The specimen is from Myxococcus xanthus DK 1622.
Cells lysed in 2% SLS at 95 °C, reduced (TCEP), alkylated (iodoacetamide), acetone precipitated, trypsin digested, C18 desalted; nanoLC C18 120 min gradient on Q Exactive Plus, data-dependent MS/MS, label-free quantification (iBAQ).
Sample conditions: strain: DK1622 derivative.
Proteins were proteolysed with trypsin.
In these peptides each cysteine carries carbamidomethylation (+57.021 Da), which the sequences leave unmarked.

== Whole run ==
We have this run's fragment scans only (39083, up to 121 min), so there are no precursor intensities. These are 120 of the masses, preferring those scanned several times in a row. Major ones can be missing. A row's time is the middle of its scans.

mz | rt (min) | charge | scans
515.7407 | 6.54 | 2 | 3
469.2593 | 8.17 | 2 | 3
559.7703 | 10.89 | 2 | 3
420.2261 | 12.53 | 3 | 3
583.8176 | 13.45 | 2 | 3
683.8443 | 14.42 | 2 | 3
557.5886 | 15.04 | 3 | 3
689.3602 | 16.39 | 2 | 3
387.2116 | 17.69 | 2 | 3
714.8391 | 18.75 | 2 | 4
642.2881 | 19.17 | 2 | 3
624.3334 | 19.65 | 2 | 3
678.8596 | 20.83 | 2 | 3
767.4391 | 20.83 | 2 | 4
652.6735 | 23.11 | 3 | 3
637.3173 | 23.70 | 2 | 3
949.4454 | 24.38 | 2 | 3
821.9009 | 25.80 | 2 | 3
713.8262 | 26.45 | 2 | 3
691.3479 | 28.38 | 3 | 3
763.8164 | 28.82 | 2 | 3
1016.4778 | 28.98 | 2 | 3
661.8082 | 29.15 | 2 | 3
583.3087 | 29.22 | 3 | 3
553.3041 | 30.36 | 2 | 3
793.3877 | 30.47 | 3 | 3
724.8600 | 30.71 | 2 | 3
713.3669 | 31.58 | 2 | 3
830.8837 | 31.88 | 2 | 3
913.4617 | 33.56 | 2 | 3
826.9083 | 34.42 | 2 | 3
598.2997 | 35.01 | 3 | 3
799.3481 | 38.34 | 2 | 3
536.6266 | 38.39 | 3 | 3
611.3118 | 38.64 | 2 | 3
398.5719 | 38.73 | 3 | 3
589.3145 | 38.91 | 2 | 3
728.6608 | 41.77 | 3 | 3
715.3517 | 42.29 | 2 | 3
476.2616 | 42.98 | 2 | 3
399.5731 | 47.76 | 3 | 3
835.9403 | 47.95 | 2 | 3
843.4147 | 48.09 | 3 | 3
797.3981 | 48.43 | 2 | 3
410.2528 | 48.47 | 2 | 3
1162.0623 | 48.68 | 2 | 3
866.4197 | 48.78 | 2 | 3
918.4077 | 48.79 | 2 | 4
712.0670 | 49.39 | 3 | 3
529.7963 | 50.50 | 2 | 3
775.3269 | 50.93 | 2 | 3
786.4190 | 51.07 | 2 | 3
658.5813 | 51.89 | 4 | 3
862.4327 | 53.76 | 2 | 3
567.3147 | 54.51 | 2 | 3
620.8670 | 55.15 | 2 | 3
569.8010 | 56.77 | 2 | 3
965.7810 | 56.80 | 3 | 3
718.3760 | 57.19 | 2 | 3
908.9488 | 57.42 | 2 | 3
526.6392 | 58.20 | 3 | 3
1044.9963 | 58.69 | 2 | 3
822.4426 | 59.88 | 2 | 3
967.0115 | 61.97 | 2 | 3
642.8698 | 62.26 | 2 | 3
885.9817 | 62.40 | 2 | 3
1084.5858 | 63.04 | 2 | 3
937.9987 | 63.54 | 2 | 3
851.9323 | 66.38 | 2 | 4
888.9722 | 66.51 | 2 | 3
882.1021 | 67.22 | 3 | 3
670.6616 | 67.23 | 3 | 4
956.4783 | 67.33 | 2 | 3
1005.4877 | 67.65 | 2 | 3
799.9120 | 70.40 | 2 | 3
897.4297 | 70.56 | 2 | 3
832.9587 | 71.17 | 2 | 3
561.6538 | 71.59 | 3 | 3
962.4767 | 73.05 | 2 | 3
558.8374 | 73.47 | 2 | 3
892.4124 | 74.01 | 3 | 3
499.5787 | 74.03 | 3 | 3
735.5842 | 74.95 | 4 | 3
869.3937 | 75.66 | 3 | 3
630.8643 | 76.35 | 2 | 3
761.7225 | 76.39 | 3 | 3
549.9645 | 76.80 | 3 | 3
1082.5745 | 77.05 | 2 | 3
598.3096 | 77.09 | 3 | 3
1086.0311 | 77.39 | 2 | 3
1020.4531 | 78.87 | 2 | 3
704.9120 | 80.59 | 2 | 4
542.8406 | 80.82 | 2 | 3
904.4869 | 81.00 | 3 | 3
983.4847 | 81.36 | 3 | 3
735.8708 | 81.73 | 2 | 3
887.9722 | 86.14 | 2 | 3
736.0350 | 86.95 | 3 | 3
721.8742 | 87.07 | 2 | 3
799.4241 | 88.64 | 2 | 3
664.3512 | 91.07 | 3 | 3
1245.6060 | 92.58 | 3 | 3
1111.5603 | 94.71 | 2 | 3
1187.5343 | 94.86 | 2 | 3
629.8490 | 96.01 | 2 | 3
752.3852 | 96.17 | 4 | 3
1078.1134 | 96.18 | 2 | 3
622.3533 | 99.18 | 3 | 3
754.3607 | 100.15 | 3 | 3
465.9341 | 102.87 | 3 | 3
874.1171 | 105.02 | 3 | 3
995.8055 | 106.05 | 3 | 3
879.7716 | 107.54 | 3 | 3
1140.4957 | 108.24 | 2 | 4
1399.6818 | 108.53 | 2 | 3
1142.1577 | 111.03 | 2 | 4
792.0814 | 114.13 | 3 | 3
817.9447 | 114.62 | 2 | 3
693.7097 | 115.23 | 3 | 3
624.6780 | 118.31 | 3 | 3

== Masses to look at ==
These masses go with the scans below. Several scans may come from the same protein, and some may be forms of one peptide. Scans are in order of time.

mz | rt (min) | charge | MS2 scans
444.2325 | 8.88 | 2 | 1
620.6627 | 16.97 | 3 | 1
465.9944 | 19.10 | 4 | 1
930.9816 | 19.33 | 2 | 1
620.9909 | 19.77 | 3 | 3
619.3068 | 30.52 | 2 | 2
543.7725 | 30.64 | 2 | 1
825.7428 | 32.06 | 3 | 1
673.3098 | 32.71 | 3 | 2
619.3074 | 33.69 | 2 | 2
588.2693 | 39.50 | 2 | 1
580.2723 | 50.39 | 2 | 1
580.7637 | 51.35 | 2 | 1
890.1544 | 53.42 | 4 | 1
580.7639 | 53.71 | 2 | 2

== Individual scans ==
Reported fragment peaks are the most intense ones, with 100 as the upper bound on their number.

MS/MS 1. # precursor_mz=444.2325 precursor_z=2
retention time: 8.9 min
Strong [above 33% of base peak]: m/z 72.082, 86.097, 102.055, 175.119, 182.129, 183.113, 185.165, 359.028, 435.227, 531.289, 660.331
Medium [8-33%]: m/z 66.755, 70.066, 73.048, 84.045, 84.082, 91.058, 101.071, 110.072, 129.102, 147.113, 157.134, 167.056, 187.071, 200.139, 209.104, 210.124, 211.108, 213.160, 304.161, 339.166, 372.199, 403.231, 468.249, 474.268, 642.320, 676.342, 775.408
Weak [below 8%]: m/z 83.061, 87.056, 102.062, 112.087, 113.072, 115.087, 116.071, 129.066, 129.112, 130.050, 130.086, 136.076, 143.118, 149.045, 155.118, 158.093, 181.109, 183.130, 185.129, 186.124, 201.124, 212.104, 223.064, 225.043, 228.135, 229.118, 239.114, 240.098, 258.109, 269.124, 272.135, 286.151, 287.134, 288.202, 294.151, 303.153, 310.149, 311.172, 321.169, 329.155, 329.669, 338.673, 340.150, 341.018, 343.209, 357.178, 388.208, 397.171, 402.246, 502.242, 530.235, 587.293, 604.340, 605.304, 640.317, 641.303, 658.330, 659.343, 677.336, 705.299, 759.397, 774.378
Fragment assignments:
* 175.119 = y1
* 304.161 = y2
* 403.231 = y3
* 474.268 = y4
* 531.289 = y5
* 660.331 = y6
* 759.397 = y7
* 228.135 = b2
* 357.178 = b3
* 158.093 = y1-NH3
* 286.151 = y2-H2O
* 287.134 = y2-NH3
* 642.320 = y6-H2O
* 210.124 = b2-H2O
* 211.108 = b2-NH3
* 339.166 = b3-H2O
* 340.150 = b3-NH3
* 397.171 = b4-NH3
* 101.071 = a1
* 200.139 = a2
* 435.227 = p-H2O++
* 240.098 = int EGA-H2O
* 258.109 = int EGA
* 72.082 = Imm-V
* 84.045 = Imm-E-H2O
* 102.055 = Imm-E
* 112.087 = Imm-R-NH3
Possible peptides:
#1 QVEGAVER - 0.99
From: Uncharacterized protein (MXAN_6673, Q1CXT3)

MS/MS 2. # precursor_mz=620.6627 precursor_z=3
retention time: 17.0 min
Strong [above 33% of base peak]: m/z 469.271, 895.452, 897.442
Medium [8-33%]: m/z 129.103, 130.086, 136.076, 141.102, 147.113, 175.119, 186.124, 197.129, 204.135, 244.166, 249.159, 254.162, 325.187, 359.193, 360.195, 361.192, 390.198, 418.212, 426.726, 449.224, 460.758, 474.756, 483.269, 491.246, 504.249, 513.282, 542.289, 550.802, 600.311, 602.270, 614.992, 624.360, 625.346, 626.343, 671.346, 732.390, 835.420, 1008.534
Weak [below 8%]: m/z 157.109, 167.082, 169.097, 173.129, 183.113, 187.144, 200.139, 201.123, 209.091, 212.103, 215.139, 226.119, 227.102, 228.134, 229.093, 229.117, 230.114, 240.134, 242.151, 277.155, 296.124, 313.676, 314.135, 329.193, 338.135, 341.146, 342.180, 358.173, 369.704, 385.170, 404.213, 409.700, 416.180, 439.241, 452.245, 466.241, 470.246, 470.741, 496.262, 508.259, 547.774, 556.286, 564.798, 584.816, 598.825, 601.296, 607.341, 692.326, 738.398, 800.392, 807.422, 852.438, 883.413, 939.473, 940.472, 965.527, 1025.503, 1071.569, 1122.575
Fragment assignments:
* 147.113 = y1
* 204.135 = y2
* 390.198 = y4
* 491.246 = y5
* 732.390 = y7
* 895.452 = y8
* 1008.534 = y9
* 1122.575 = y10
* 254.162 = b2
* 439.241 = b4
* 496.262 = b5
* 624.360 = b6
* 738.398 = b7
* 369.704 = b7++
* 852.438 = b8
* 426.726 = b8++
* 965.527 = b9
* 483.269 = b9++
* 564.798 = b10++
* 129.103 = y1-H2O
* 130.086 = y1-NH3
* 186.124 = y2-H2O
* 601.296 = y6-H2O
* 361.192 = b7-NH3++
* 835.420 = b8-NH3
* 418.212 = b8-NH3++
* 474.756 = b9-NH3++
* 556.286 = b10-NH3++
* 614.992 = p-NH3+++
* 416.180 = int QTGE
* 136.076 = Imm-Y
Possible peptides:
#1 RPGQGKNNIYIQTGEGK - 0.99
From: Matrix-associated zinc metalloprotease FibA (fibA, Q1CZD2)

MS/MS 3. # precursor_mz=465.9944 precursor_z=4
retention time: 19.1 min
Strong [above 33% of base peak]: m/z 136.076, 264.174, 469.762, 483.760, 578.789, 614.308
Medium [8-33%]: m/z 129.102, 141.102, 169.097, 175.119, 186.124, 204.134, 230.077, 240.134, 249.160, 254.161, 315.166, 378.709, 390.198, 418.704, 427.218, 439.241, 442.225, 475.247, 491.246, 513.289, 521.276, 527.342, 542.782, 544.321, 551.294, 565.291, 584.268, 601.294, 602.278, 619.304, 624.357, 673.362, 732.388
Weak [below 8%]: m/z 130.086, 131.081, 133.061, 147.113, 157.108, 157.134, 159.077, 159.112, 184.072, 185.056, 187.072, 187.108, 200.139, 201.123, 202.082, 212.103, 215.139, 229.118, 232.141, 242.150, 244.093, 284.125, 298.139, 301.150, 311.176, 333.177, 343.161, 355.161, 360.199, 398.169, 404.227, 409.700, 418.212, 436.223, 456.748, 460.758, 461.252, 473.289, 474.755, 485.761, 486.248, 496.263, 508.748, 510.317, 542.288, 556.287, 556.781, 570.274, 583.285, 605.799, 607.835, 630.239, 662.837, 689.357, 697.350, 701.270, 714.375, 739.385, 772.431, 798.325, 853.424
Against scan 2, the neutral mass is about 0.98 Da heavier. Shared peaks include that scan's b4, b5, b6, y1, y2, y4, y5 and y7. Shifted by that mass, divided by the ion's charge: scan 2's b7 to 739.385, b8 to 853.424, b8++ to 427.218, b9++ to 483.760, b10++ to 565.291.
Fragment assignments:
* 147.113 = y1
* 204.134 = y2
* 333.177 = y3
* 390.198 = y4
* 491.246 = y5
* 619.304 = y6
* 732.388 = y7
* 254.161 = b2
* 439.241 = b4
* 496.263 = b5
* 624.357 = b6
* 739.385 = b7
* 853.424 = b8
* 427.218 = b8++
* 483.760 = b9++
* 565.291 = b10++
* 129.102 = y1-H2O
* 130.086 = y1-NH3
* 186.124 = y2-H2O
* 187.108 = y2-NH3
* 315.166 = y3-H2O
* 601.294 = y6-H2O
* 602.278 = y6-NH3
* 301.150 = y6-H2O++
* 714.375 = y7-H2O
* 418.212 = b8-H2O++
* 418.704 = b8-NH3++
* 474.755 = b9-H2O++
* 475.247 = b9-NH3++
* 556.287 = b10-H2O++
* 556.781 = b10-NH3++
* 131.081 = int TG-CO
* 159.077 = int TG
* 187.072 = int GE
* 202.082 = int N[+0.9840]N-CO
* 230.077 = int N[+0.9840]N
* 242.150 = int IQ
* 244.093 = int GEG
* 343.161 = int N[+0.9840]NI
* 583.285 = int PGQGKN[+0.9840]
* 136.076 = Imm-Y
Possible peptides:
#1 RPGQGKN[+0.9840]NIYIQTGEGK - 0.90
#2 RPGQGKNN[+0.9840]IYIQTGEGK - 0.05
Too few site-determining ions to place the modification firmly.
From: Matrix-associated zinc metalloprotease FibA (fibA, Q1CZD2)

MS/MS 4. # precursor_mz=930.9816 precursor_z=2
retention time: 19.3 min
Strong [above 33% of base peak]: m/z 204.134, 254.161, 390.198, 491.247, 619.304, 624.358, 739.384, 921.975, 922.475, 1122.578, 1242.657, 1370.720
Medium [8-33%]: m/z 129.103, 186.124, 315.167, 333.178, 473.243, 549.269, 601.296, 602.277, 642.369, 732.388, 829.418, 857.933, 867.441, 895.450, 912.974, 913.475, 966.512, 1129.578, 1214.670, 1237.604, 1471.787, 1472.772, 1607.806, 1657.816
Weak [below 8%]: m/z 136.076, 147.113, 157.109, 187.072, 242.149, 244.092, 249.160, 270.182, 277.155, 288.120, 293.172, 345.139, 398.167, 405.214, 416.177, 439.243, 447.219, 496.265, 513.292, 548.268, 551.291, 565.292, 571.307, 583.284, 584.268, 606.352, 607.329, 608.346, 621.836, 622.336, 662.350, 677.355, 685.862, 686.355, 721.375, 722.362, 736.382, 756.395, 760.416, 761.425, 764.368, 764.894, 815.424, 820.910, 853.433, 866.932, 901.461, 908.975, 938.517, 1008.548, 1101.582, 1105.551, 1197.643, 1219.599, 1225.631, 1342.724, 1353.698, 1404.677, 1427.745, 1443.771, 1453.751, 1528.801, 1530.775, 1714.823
Same neutral mass as scan 3, in a different charge state and at about the same time. Recurring here: scan 3's b10++, y1, y2, y3, y4, y5, y6 and y7.
Fragment assignments:
* 147.113 = y1
* 204.134 = y2
* 333.178 = y3
* 390.198 = y4
* 491.247 = y5
* 619.304 = y6
* 732.388 = y7
* 895.450 = y8
* 1008.548 = y9
* 1122.578 = y10
* 1237.604 = y11
* 1607.806 = y15
* 254.161 = b2
* 439.243 = b4
* 496.265 = b5
* 624.358 = b6
* 739.384 = b7
* 853.433 = b8
* 966.512 = b9
* 1129.578 = b10
* 565.292 = b10++
* 1242.657 = b11
* 621.836 = b11++
* 1370.720 = b12
* 685.862 = b12++
* 736.382 = b13++
* 1528.801 = b14
* 764.894 = b14++
* 1657.816 = b15
* 829.418 = b15++
* 857.933 = b16++
* 129.103 = y1-H2O
* 186.124 = y2-H2O
* 315.167 = y3-H2O
* 601.296 = y6-H2O
* 602.277 = y6-NH3
* 1105.551 = y10-NH3
* 1219.599 = y11-H2O
* 293.172 = b3-H2O
* 606.352 = b6-H2O
* 607.329 = b6-NH3
* 721.375 = b7-H2O
* 722.362 = b7-NH3
* 1225.631 = b11-NH3
* 1353.698 = b12-NH3
* 677.355 = b12-NH3++
* 1453.751 = b13-H2O
* 820.910 = b15-NH3++
* 938.517 = a9
* 1101.582 = a10
* 1214.670 = a11
* 1342.724 = a12
* 921.975 = p-H2O++
* 922.475 = p-NH3++
* 187.072 = int GE
* 242.149 = int IQ
* 244.092 = int GEG
* 249.160 = int IY-CO
* 277.155 = int IY
* 288.120 = int TGE
* 345.139 = int TGEG
* 405.214 = int YIQ
* 416.177 = int QTGE
* 583.284 = int PGQGKN[+0.9840]
* 136.076 = Imm-Y
* 622.336 = b11++ 13C
Possible peptides:
#1 RPGQGKN[+0.9840]NIYIQTGEGK - 0.99
From: Matrix-associated zinc metalloprotease FibA (fibA, Q1CZD2)

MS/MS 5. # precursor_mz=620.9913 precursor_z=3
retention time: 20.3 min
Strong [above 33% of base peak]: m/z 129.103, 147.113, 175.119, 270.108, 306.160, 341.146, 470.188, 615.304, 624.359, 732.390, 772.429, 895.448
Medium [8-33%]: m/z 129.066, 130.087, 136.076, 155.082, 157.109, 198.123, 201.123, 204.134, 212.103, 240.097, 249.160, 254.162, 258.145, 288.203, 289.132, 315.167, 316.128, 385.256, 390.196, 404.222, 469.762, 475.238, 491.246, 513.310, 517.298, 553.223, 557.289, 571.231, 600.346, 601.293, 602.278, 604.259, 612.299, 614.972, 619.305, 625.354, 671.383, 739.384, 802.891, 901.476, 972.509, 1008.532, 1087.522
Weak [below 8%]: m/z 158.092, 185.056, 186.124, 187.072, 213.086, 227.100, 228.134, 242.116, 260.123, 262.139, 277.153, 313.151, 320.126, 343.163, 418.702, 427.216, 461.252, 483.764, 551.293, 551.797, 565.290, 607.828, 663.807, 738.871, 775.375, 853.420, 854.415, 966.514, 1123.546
Same neutral mass as scan 4, at another charge. Shared peaks include scan 4's y1, y2, y4, y5, y6, y7, y8 and y9.
Fragment assignments:
* 147.113 = y1
* 204.134 = y2
* 390.196 = y4
* 491.246 = y5
* 619.305 = y6
* 732.390 = y7
* 895.448 = y8
* 1008.532 = y9
* 254.162 = b2
* 624.359 = b6
* 739.384 = b7
* 853.420 = b8
* 427.216 = b8++
* 966.514 = b9
* 483.764 = b9++
* 565.290 = b10++
* 129.103 = y1-H2O
* 130.087 = y1-NH3
* 186.124 = y2-H2O
* 315.167 = y3-H2O
* 601.293 = y6-H2O
* 602.278 = y6-NH3
* 418.702 = b8-NH3++
* 475.238 = b9-NH3++
* 615.304 = p-NH3+++
* 343.163 = int N[+0.9840]NI
* 136.076 = Imm-Y
Possible peptides:
#1 RPGQGKN[+0.9840]NIYIQTGEGK - 0.90
#2 RPGQGKNN[+0.9840]IYIQTGEGK - 0.05
Too few site-determining ions to place the modification firmly.
From: Matrix-associated zinc metalloprotease FibA (fibA, Q1CZD2)

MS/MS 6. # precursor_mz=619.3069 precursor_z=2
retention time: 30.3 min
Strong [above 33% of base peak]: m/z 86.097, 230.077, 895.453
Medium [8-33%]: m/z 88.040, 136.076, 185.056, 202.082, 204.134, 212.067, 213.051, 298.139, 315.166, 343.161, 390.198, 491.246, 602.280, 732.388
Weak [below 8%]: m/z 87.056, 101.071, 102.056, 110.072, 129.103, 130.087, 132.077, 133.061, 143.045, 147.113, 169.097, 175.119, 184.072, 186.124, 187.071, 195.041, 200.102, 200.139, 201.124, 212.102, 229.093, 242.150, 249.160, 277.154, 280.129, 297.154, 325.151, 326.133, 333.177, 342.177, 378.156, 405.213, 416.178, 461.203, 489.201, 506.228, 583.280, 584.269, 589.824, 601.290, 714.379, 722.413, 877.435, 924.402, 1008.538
Compared with scan 3, this peptide measures about 623.35 Da lighter. The peaks in common include that scan's y1, y2, y3, y4, y5 and y7. Shifted by that mass: that scan's b8 to 230.077 (b2 here).
Fragment assignments:
* 147.113 = y1
* 204.134 = y2
* 333.177 = y3
* 390.198 = y4
* 491.246 = y5
* 732.388 = y7
* 895.453 = y8
* 1008.538 = y9
* 230.077 = b2
* 343.161 = b3
* 506.228 = b4
* 129.103 = y1-H2O
* 130.087 = y1-NH3
* 186.124 = y2-H2O
* 714.379 = y7-H2O
* 877.435 = y8-H2O
* 212.067 = b2-H2O
* 213.051 = b2-NH3
* 325.151 = b3-H2O
* 326.133 = b3-NH3
* 489.201 = b4-NH3
* 602.280 = b5-NH3
* 88.040 = a1
* 202.082 = a2
* 315.166 = a3
* 187.071 = int GE
* 242.150 = int IQ
* 249.160 = int IY-CO
* 277.154 = int IY
* 405.213 = int YIQ
* 416.178 = int QTGE
* 86.097 = Imm-L/I
* 87.056 = Imm-N
* 101.071 = Imm-Q
* 102.056 = Imm-E
* 136.076 = Imm-Y
Possible peptides:
#1 N[+0.9840]NIYIQTGEGK - 0.50
#2 NN[+0.9840]IYIQTGEGK - 0.45
Too few site-determining ions to place the modification firmly.
From: Matrix-associated zinc metalloprotease FibA (fibA, Q1CZD2)

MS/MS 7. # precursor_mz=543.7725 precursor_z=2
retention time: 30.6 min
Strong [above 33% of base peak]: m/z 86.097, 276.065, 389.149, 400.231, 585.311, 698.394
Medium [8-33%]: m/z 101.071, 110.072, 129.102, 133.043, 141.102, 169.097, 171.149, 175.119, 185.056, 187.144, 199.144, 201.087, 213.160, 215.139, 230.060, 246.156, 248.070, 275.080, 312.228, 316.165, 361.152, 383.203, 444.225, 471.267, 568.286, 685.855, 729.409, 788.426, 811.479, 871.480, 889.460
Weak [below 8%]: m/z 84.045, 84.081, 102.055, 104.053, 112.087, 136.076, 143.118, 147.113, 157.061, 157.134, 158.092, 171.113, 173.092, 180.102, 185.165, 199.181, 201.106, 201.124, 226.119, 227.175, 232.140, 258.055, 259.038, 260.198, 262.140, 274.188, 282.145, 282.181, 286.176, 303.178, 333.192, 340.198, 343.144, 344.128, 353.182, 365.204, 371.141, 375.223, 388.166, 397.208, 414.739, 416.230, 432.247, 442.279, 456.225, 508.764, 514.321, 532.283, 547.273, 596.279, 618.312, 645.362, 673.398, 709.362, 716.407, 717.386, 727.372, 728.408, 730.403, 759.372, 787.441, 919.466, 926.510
Fragment assignments:
* 175.119 = y1
* 232.140 = y2
* 303.178 = y3
* 400.231 = y4
* 471.267 = y5
* 585.311 = y6
* 698.394 = y7
* 811.479 = y8
* 926.510 = y9
* 276.065 = b2
* 389.149 = b3
* 158.092 = y1-NH3
* 383.203 = y4-NH3
* 568.286 = y6-NH3
* 258.055 = b2-H2O
* 259.038 = b2-NH3
* 371.141 = b3-H2O
* 133.043 = a1
* 248.070 = a2
* 361.152 = a3
* 141.102 = int AP-CO
* 169.097 = int AP
* 199.181 = int LI-CO
* 226.119 = int PAG
* 227.175 = int LI
* 86.097 = Imm-L/I
* 112.087 = Imm-R-NH3
Possible peptides:
#1 CN[+0.9840]LINAPAGR - 0.99
From: Matrix-associated zinc metalloprotease FibA (fibA, Q1CZD2)

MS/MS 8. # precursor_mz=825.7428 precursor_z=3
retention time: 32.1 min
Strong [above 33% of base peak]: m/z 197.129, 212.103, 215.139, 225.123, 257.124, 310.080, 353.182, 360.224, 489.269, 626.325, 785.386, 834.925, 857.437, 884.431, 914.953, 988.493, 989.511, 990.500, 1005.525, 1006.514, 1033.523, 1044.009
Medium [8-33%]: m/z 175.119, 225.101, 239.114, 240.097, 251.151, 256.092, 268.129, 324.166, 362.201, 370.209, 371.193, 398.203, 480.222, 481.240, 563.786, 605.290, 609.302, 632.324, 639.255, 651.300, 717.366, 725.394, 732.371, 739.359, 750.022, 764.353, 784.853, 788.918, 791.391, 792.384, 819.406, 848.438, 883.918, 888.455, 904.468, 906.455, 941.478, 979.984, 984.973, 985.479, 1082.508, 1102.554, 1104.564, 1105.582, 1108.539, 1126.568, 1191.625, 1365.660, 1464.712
Fragment assignments: nothing assigned
Possible peptides: unknown

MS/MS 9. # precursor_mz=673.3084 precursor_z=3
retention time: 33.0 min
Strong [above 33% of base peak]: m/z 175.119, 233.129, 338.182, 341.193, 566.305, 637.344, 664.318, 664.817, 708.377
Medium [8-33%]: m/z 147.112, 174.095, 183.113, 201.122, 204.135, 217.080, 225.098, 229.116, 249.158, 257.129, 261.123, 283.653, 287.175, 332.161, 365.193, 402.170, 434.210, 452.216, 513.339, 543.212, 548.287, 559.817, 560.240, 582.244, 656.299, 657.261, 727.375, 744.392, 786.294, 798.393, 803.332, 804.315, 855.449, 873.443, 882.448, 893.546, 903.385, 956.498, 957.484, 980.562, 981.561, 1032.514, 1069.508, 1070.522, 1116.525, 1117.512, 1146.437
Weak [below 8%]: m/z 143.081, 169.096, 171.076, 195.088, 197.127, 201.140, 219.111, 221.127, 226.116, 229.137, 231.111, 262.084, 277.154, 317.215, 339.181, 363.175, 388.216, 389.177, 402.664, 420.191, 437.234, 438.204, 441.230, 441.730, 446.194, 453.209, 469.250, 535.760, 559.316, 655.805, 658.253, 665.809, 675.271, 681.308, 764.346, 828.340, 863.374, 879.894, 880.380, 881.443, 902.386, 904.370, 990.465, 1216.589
Fragment assignments:
* 147.112 = y1
* 204.135 = y2
* 341.193 = y3
* 469.250 = y4
* 566.305 = y5
* 283.653 = y5++
* 637.344 = y6
* 708.377 = y7
* 855.449 = y8
* 956.498 = y9
* 1116.525 = y10
* 261.123 = b2
* 332.161 = b3
* 389.177 = b4
* 560.240 = b6
* 803.332 = b8
* 902.386 = b9
* 664.318 = y12-NH3++
* 543.212 = b6-NH3
* 657.261 = b7-NH3
* 786.294 = b8-NH3
* 1146.437 = b11-NH3
* 233.129 = a2
* 143.081 = int AA
* 169.096 = int AP
* 195.088 = int HG
* 201.122 = int EV-CO
* 219.111 = int FA
* 226.116 = int PQ
* 229.116 = int EV
* 262.084 = int CT
* 363.175 = int PQH
* 664.817 = y12-NH3++ 13C
Possible peptides:
#1 PYAGGNNEVCTFAAPQHGK - 0.99
From: Matrix-associated zinc metalloprotease FibA (fibA, Q1CZD2)

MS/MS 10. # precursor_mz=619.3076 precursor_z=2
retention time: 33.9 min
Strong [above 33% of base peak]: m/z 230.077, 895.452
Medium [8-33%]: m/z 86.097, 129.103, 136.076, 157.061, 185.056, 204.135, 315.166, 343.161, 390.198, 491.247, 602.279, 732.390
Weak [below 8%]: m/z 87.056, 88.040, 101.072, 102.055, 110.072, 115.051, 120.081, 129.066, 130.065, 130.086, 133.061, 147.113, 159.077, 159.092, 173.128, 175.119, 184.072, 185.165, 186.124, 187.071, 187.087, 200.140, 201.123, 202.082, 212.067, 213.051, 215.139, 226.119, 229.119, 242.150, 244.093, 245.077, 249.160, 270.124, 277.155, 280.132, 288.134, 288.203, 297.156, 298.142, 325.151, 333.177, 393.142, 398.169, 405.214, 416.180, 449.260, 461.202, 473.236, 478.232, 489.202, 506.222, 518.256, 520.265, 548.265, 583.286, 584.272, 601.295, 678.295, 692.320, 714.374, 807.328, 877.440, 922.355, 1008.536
Compared with scan 3, this peptide measures about 623.35 Da lighter. The peaks in common include scan 3's y1, y2, y3, y4, y5 and y7. Shifted by that mass: that scan's b8 to 230.077 (b2 here).
Fragment assignments:
* 147.113 = y1
* 204.135 = y2
* 333.177 = y3
* 390.198 = y4
* 491.247 = y5
* 732.390 = y7
* 895.452 = y8
* 1008.536 = y9
* 230.077 = b2
* 343.161 = b3
* 506.222 = b4
* 129.103 = y1-H2O
* 130.086 = y1-NH3
* 186.124 = y2-H2O
* 473.236 = y5-H2O
* 714.374 = y7-H2O
* 877.440 = y8-H2O
* 212.067 = b2-H2O
* 213.051 = b2-NH3
* 325.151 = b3-H2O
* 489.202 = b4-NH3
* 601.295 = b5-H2O
* 602.279 = b5-NH3
* 87.056 = a1
* 202.082 = a2
* 315.166 = a3
* 478.232 = a4
* 159.077 = int TG
* 187.071 = int GE
* 201.123 = int N[+0.9840]I-CO
* 229.119 = int N[+0.9840]I
* 242.150 = int IQ
* 244.093 = int GEG
* 249.160 = int IY-CO
* 277.155 = int IY
* 405.214 = int YIQ
* 416.180 = int QTGE
* 86.097 = Imm-L/I
* 101.072 = Imm-Q
* 102.055 = Imm-E
* 136.076 = Imm-Y
Possible peptides:
#1 NN[+0.9840]IYIQTGEGK - 0.60
#2 N[+0.9840]NIYIQTGEGK - 0.35
Too few site-determining ions to place the modification firmly.
From: Matrix-associated zinc metalloprotease FibA (fibA, Q1CZD2)

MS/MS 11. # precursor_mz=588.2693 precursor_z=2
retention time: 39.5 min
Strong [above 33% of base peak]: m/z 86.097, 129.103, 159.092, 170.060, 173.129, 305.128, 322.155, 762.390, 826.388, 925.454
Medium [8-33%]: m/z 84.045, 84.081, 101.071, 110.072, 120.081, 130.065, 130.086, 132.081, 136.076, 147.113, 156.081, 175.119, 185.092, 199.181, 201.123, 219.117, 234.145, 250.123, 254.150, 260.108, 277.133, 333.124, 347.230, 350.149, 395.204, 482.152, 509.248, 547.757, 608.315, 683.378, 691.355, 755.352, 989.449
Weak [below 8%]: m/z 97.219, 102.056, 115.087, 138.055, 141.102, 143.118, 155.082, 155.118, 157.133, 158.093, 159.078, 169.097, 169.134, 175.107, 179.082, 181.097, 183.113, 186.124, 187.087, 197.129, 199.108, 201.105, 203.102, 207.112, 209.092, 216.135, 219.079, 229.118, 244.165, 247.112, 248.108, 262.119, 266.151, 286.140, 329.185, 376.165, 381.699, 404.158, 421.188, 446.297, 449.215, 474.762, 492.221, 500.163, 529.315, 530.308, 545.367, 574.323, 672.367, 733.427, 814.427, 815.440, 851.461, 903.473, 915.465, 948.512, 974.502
Fragment assignments:
* 175.119 = y1
* 395.204 = y3
* 509.248 = y4
* 608.315 = y5
* 755.352 = y6
* 826.388 = y7
* 989.449 = y8
* 350.149 = b2
* 421.188 = b3
* 158.093 = y1-NH3
* 492.221 = y4-NH3
* 691.355 = y6-CH4SO
* 762.390 = y7-CH4SO
* 925.454 = y8-CH4SO
* 322.155 = a2
* 136.076 = Imm-Y
* 159.092 = Imm-W
Possible peptides:
#1 WYAM[+15.9949]VNGYR - 0.99
From: Matrix-associated zinc metalloprotease FibA (fibA, Q1CZD2)

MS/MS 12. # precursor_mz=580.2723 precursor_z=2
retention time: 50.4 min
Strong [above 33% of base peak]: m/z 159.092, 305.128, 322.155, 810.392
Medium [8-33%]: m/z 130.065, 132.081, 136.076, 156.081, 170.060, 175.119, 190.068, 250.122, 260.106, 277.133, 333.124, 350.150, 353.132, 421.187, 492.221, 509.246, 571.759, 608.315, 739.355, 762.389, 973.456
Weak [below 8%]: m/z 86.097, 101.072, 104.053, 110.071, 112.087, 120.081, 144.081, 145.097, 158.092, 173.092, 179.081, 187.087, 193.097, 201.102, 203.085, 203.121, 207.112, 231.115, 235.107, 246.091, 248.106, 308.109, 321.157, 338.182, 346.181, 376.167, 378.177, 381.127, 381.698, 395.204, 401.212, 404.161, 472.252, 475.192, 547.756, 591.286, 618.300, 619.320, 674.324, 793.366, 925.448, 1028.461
Relative to scan 11, this peptide measures about 15.99 Da lighter. Recurring here: that scan's b2, b3, y1, y3, y4 and y5. Shifted by that mass: that scan's y6 to 739.355, y7 to 810.392, y8 to 973.456.
Fragment assignments:
* 175.119 = y1
* 338.182 = y2
* 395.204 = y3
* 509.246 = y4
* 608.315 = y5
* 739.355 = y6
* 810.392 = y7
* 973.456 = y8
* 350.150 = b2
* 421.187 = b3
* 158.092 = y1-NH3
* 321.157 = y2-NH3
* 378.177 = y3-NH3
* 492.221 = y4-NH3
* 591.286 = y5-NH3
* 793.366 = y7-NH3
* 322.155 = a2
* 571.759 = p-NH3++
* 203.085 = int AM
* 203.121 = int MV-CO
* 207.112 = int YA-CO
* 231.115 = int MV
* 235.107 = int YA
* 104.053 = Imm-M
* 112.087 = Imm-R-NH3
* 136.076 = Imm-Y
* 159.092 = Imm-W
Possible peptides:
#1 WYAMVNGYR - 0.99
From: Matrix-associated zinc metalloprotease FibA (fibA, Q1CZD2)

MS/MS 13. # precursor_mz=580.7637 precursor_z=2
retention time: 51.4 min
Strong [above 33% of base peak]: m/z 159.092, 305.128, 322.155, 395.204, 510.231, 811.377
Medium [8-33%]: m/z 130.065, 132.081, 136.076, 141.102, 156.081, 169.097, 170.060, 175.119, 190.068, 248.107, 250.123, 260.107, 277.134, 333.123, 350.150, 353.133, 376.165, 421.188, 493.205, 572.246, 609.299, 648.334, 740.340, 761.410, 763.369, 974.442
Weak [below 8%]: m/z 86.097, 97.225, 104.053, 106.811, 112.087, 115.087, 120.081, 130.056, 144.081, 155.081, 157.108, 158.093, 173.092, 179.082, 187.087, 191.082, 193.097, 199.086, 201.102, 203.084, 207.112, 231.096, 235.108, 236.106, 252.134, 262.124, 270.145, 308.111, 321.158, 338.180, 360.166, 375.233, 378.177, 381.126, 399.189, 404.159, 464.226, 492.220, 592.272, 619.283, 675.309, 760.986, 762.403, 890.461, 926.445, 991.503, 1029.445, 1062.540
Against scan 12, the neutral mass is about 0.98 Da heavier. Shared peaks include that scan's b2, b3, y1, y2 and y3. Shifted by that mass: that scan's y4 to 510.231, y5 to 609.299, y6 to 740.340, y7 to 811.377, y8 to 974.442.
Fragment assignments:
* 175.119 = y1
* 338.180 = y2
* 395.204 = y3
* 510.231 = y4
* 609.299 = y5
* 740.340 = y6
* 811.377 = y7
* 974.442 = y8
* 350.150 = b2
* 421.188 = b3
* 157.108 = y1-H2O
* 158.093 = y1-NH3
* 321.158 = y2-NH3
* 378.177 = y3-NH3
* 492.220 = y4-H2O
* 493.205 = y4-NH3
* 592.272 = y5-NH3
* 322.155 = a2
* 572.246 = p-NH3++
* 203.084 = int AM
* 207.112 = int YA-CO
* 235.108 = int YA
* 104.053 = Imm-M
* 112.087 = Imm-R-NH3
* 136.076 = Imm-Y
* 159.092 = Imm-W
Possible peptides:
#1 WYAMVN[+0.9840]GYR - 0.99
From: Matrix-associated zinc metalloprotease FibA (fibA, Q1CZD2)

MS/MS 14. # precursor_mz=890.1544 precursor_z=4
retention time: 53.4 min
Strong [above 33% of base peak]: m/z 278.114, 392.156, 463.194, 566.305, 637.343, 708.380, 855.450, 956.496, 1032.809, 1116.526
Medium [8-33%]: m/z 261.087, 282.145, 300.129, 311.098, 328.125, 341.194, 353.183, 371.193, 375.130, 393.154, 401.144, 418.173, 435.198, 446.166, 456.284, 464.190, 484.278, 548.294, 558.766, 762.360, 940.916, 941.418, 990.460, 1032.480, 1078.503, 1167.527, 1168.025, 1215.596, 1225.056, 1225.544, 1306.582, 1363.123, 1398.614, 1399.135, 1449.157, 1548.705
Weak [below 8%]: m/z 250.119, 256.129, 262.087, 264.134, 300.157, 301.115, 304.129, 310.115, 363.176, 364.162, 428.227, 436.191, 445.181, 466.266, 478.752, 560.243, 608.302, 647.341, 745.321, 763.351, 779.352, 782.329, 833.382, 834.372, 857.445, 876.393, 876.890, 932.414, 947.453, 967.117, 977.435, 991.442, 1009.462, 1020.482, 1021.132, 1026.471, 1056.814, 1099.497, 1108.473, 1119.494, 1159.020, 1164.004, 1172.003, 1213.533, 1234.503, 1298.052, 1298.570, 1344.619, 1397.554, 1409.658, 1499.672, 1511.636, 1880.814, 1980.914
Against scan 9, this peptide measures about 1539.69 Da heavier. The peaks in common include that scan's y3, y5, y6, y7, y8, y9 and y10.
Fragment assignments:
* 341.194 = y3
* 566.305 = y5
* 637.343 = y6
* 708.380 = y7
* 855.450 = y8
* 428.227 = y8++
* 956.496 = y9
* 478.752 = y9++
* 1116.526 = y10
* 558.766 = y10++
* 1215.596 = y11
* 608.302 = y11++
* 1009.462 = y19++
* 1167.527 = y21++
* 1306.582 = y23++
* 1363.123 = y24++
* 1449.157 = y26++
* 1499.672 = y27++
* 1032.480 = y28+++
* 278.114 = b2
* 392.156 = b3
* 463.194 = b4
* 560.243 = b5
* 833.382 = b8
* 1172.003 = b21++
* 1099.497 = y10-NH3
* 1078.503 = y20-H2O++
* 1159.020 = y21-NH3++
* 1298.052 = y23-NH3++
* 261.087 = b2-NH3
* 375.130 = b3-NH3
* 445.181 = b4-H2O
* 446.166 = b4-NH3
* 745.321 = b7-NH3
* 250.119 = a2
* 364.162 = a3
* 435.198 = a4
* 262.087 = int CT
* 282.145 = int PTT-H2O
* 300.129 = int NNA
* 300.157 = int PTT
* 363.176 = int PQH
* 371.193 = int APTT
* 484.278 = int PTTAL
* 647.341 = int PTTALY
* 1032.809 = y28+++ 13C
* 1168.025 = y21++ 13C
Possible peptides:
#1 YNNAPTTALYDCRPYAGGNNEVCTFAAPQHGK - 0.99
From: Matrix-associated zinc metalloprotease FibA (fibA, Q1CZD2)

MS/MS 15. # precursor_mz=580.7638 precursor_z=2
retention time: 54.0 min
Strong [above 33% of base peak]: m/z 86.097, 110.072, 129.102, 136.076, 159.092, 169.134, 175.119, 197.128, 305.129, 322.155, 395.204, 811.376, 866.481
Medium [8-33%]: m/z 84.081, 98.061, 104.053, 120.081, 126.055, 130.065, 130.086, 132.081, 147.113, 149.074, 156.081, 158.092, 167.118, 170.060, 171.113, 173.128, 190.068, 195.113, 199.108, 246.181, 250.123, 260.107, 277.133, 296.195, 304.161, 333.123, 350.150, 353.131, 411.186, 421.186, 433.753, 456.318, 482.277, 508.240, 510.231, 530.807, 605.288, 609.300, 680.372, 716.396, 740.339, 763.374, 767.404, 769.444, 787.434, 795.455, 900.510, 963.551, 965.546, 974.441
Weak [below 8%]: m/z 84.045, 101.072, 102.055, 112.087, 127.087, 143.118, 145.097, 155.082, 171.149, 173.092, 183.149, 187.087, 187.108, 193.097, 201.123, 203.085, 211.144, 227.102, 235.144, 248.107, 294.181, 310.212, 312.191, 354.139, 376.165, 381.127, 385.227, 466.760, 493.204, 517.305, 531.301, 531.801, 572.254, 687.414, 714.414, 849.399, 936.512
The same precursor as scan 13, but 3 min later. Shared peaks include scan 13's b3, y1, y3, y4, y5, y6, y7 and y8.
Fragment assignments:
* 175.119 = y1
* 395.204 = y3
* 510.231 = y4
* 609.300 = y5
* 740.339 = y6
* 811.376 = y7
* 974.441 = y8
* 350.150 = b2
* 421.186 = b3
* 158.092 = y1-NH3
* 493.204 = y4-NH3
* 322.155 = a2
* 572.254 = p-NH3++
* 104.053 = Imm-M
* 112.087 = Imm-R-NH3
* 136.076 = Imm-Y
* 159.092 = Imm-W
Possible peptides:
#1 WYAMVN[+0.9840]GYR - 0.99
From: Matrix-associated zinc metalloprotease FibA (fibA, Q1CZD2)

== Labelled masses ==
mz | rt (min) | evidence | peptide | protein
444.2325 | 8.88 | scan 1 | QVEGAVER | Uncharacterized protein (Q1CXT3)
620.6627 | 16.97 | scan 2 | RPGQGKNNIYIQTGEGK | fibA
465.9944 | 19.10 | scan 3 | RPGQGKN[+0.9840]NIYIQTGEGK (site uncertain) | fibA
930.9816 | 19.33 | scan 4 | RPGQGKN[+0.9840]NIYIQTGEGK | fibA
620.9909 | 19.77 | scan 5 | RPGQGKN[+0.9840]NIYIQTGEGK (site uncertain) | fibA
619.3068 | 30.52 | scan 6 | N[+0.9840]NIYIQTGEGK (site uncertain) | fibA
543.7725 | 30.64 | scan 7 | CN[+0.9840]LINAPAGR | fibA
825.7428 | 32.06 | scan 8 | not assigned | -
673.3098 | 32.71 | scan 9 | PYAGGNNEVCTFAAPQHGK | fibA
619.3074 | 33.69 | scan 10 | NN[+0.9840]IYIQTGEGK (site uncertain) | fibA
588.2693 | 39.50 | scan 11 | WYAM[+15.9949]VNGYR | fibA
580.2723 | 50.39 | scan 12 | WYAMVNGYR | fibA
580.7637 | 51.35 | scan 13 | WYAMVN[+0.9840]GYR | fibA
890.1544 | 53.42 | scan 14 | YNNAPTTALYDCRPYAGGNNEVCTFAAPQHGK | fibA
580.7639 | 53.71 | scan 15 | WYAMVN[+0.9840]GYR | fibA

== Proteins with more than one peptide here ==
- Scans 2, 3, 4, 5, 6, 7, 9, 10, 11, 12, 13, 14 and 15: 6 peptides of Matrix-associated zinc metalloprotease FibA (fibA, Q1CZD2). These scans cover residues 576-616, 661-677 and 708-717 of its 744 residues.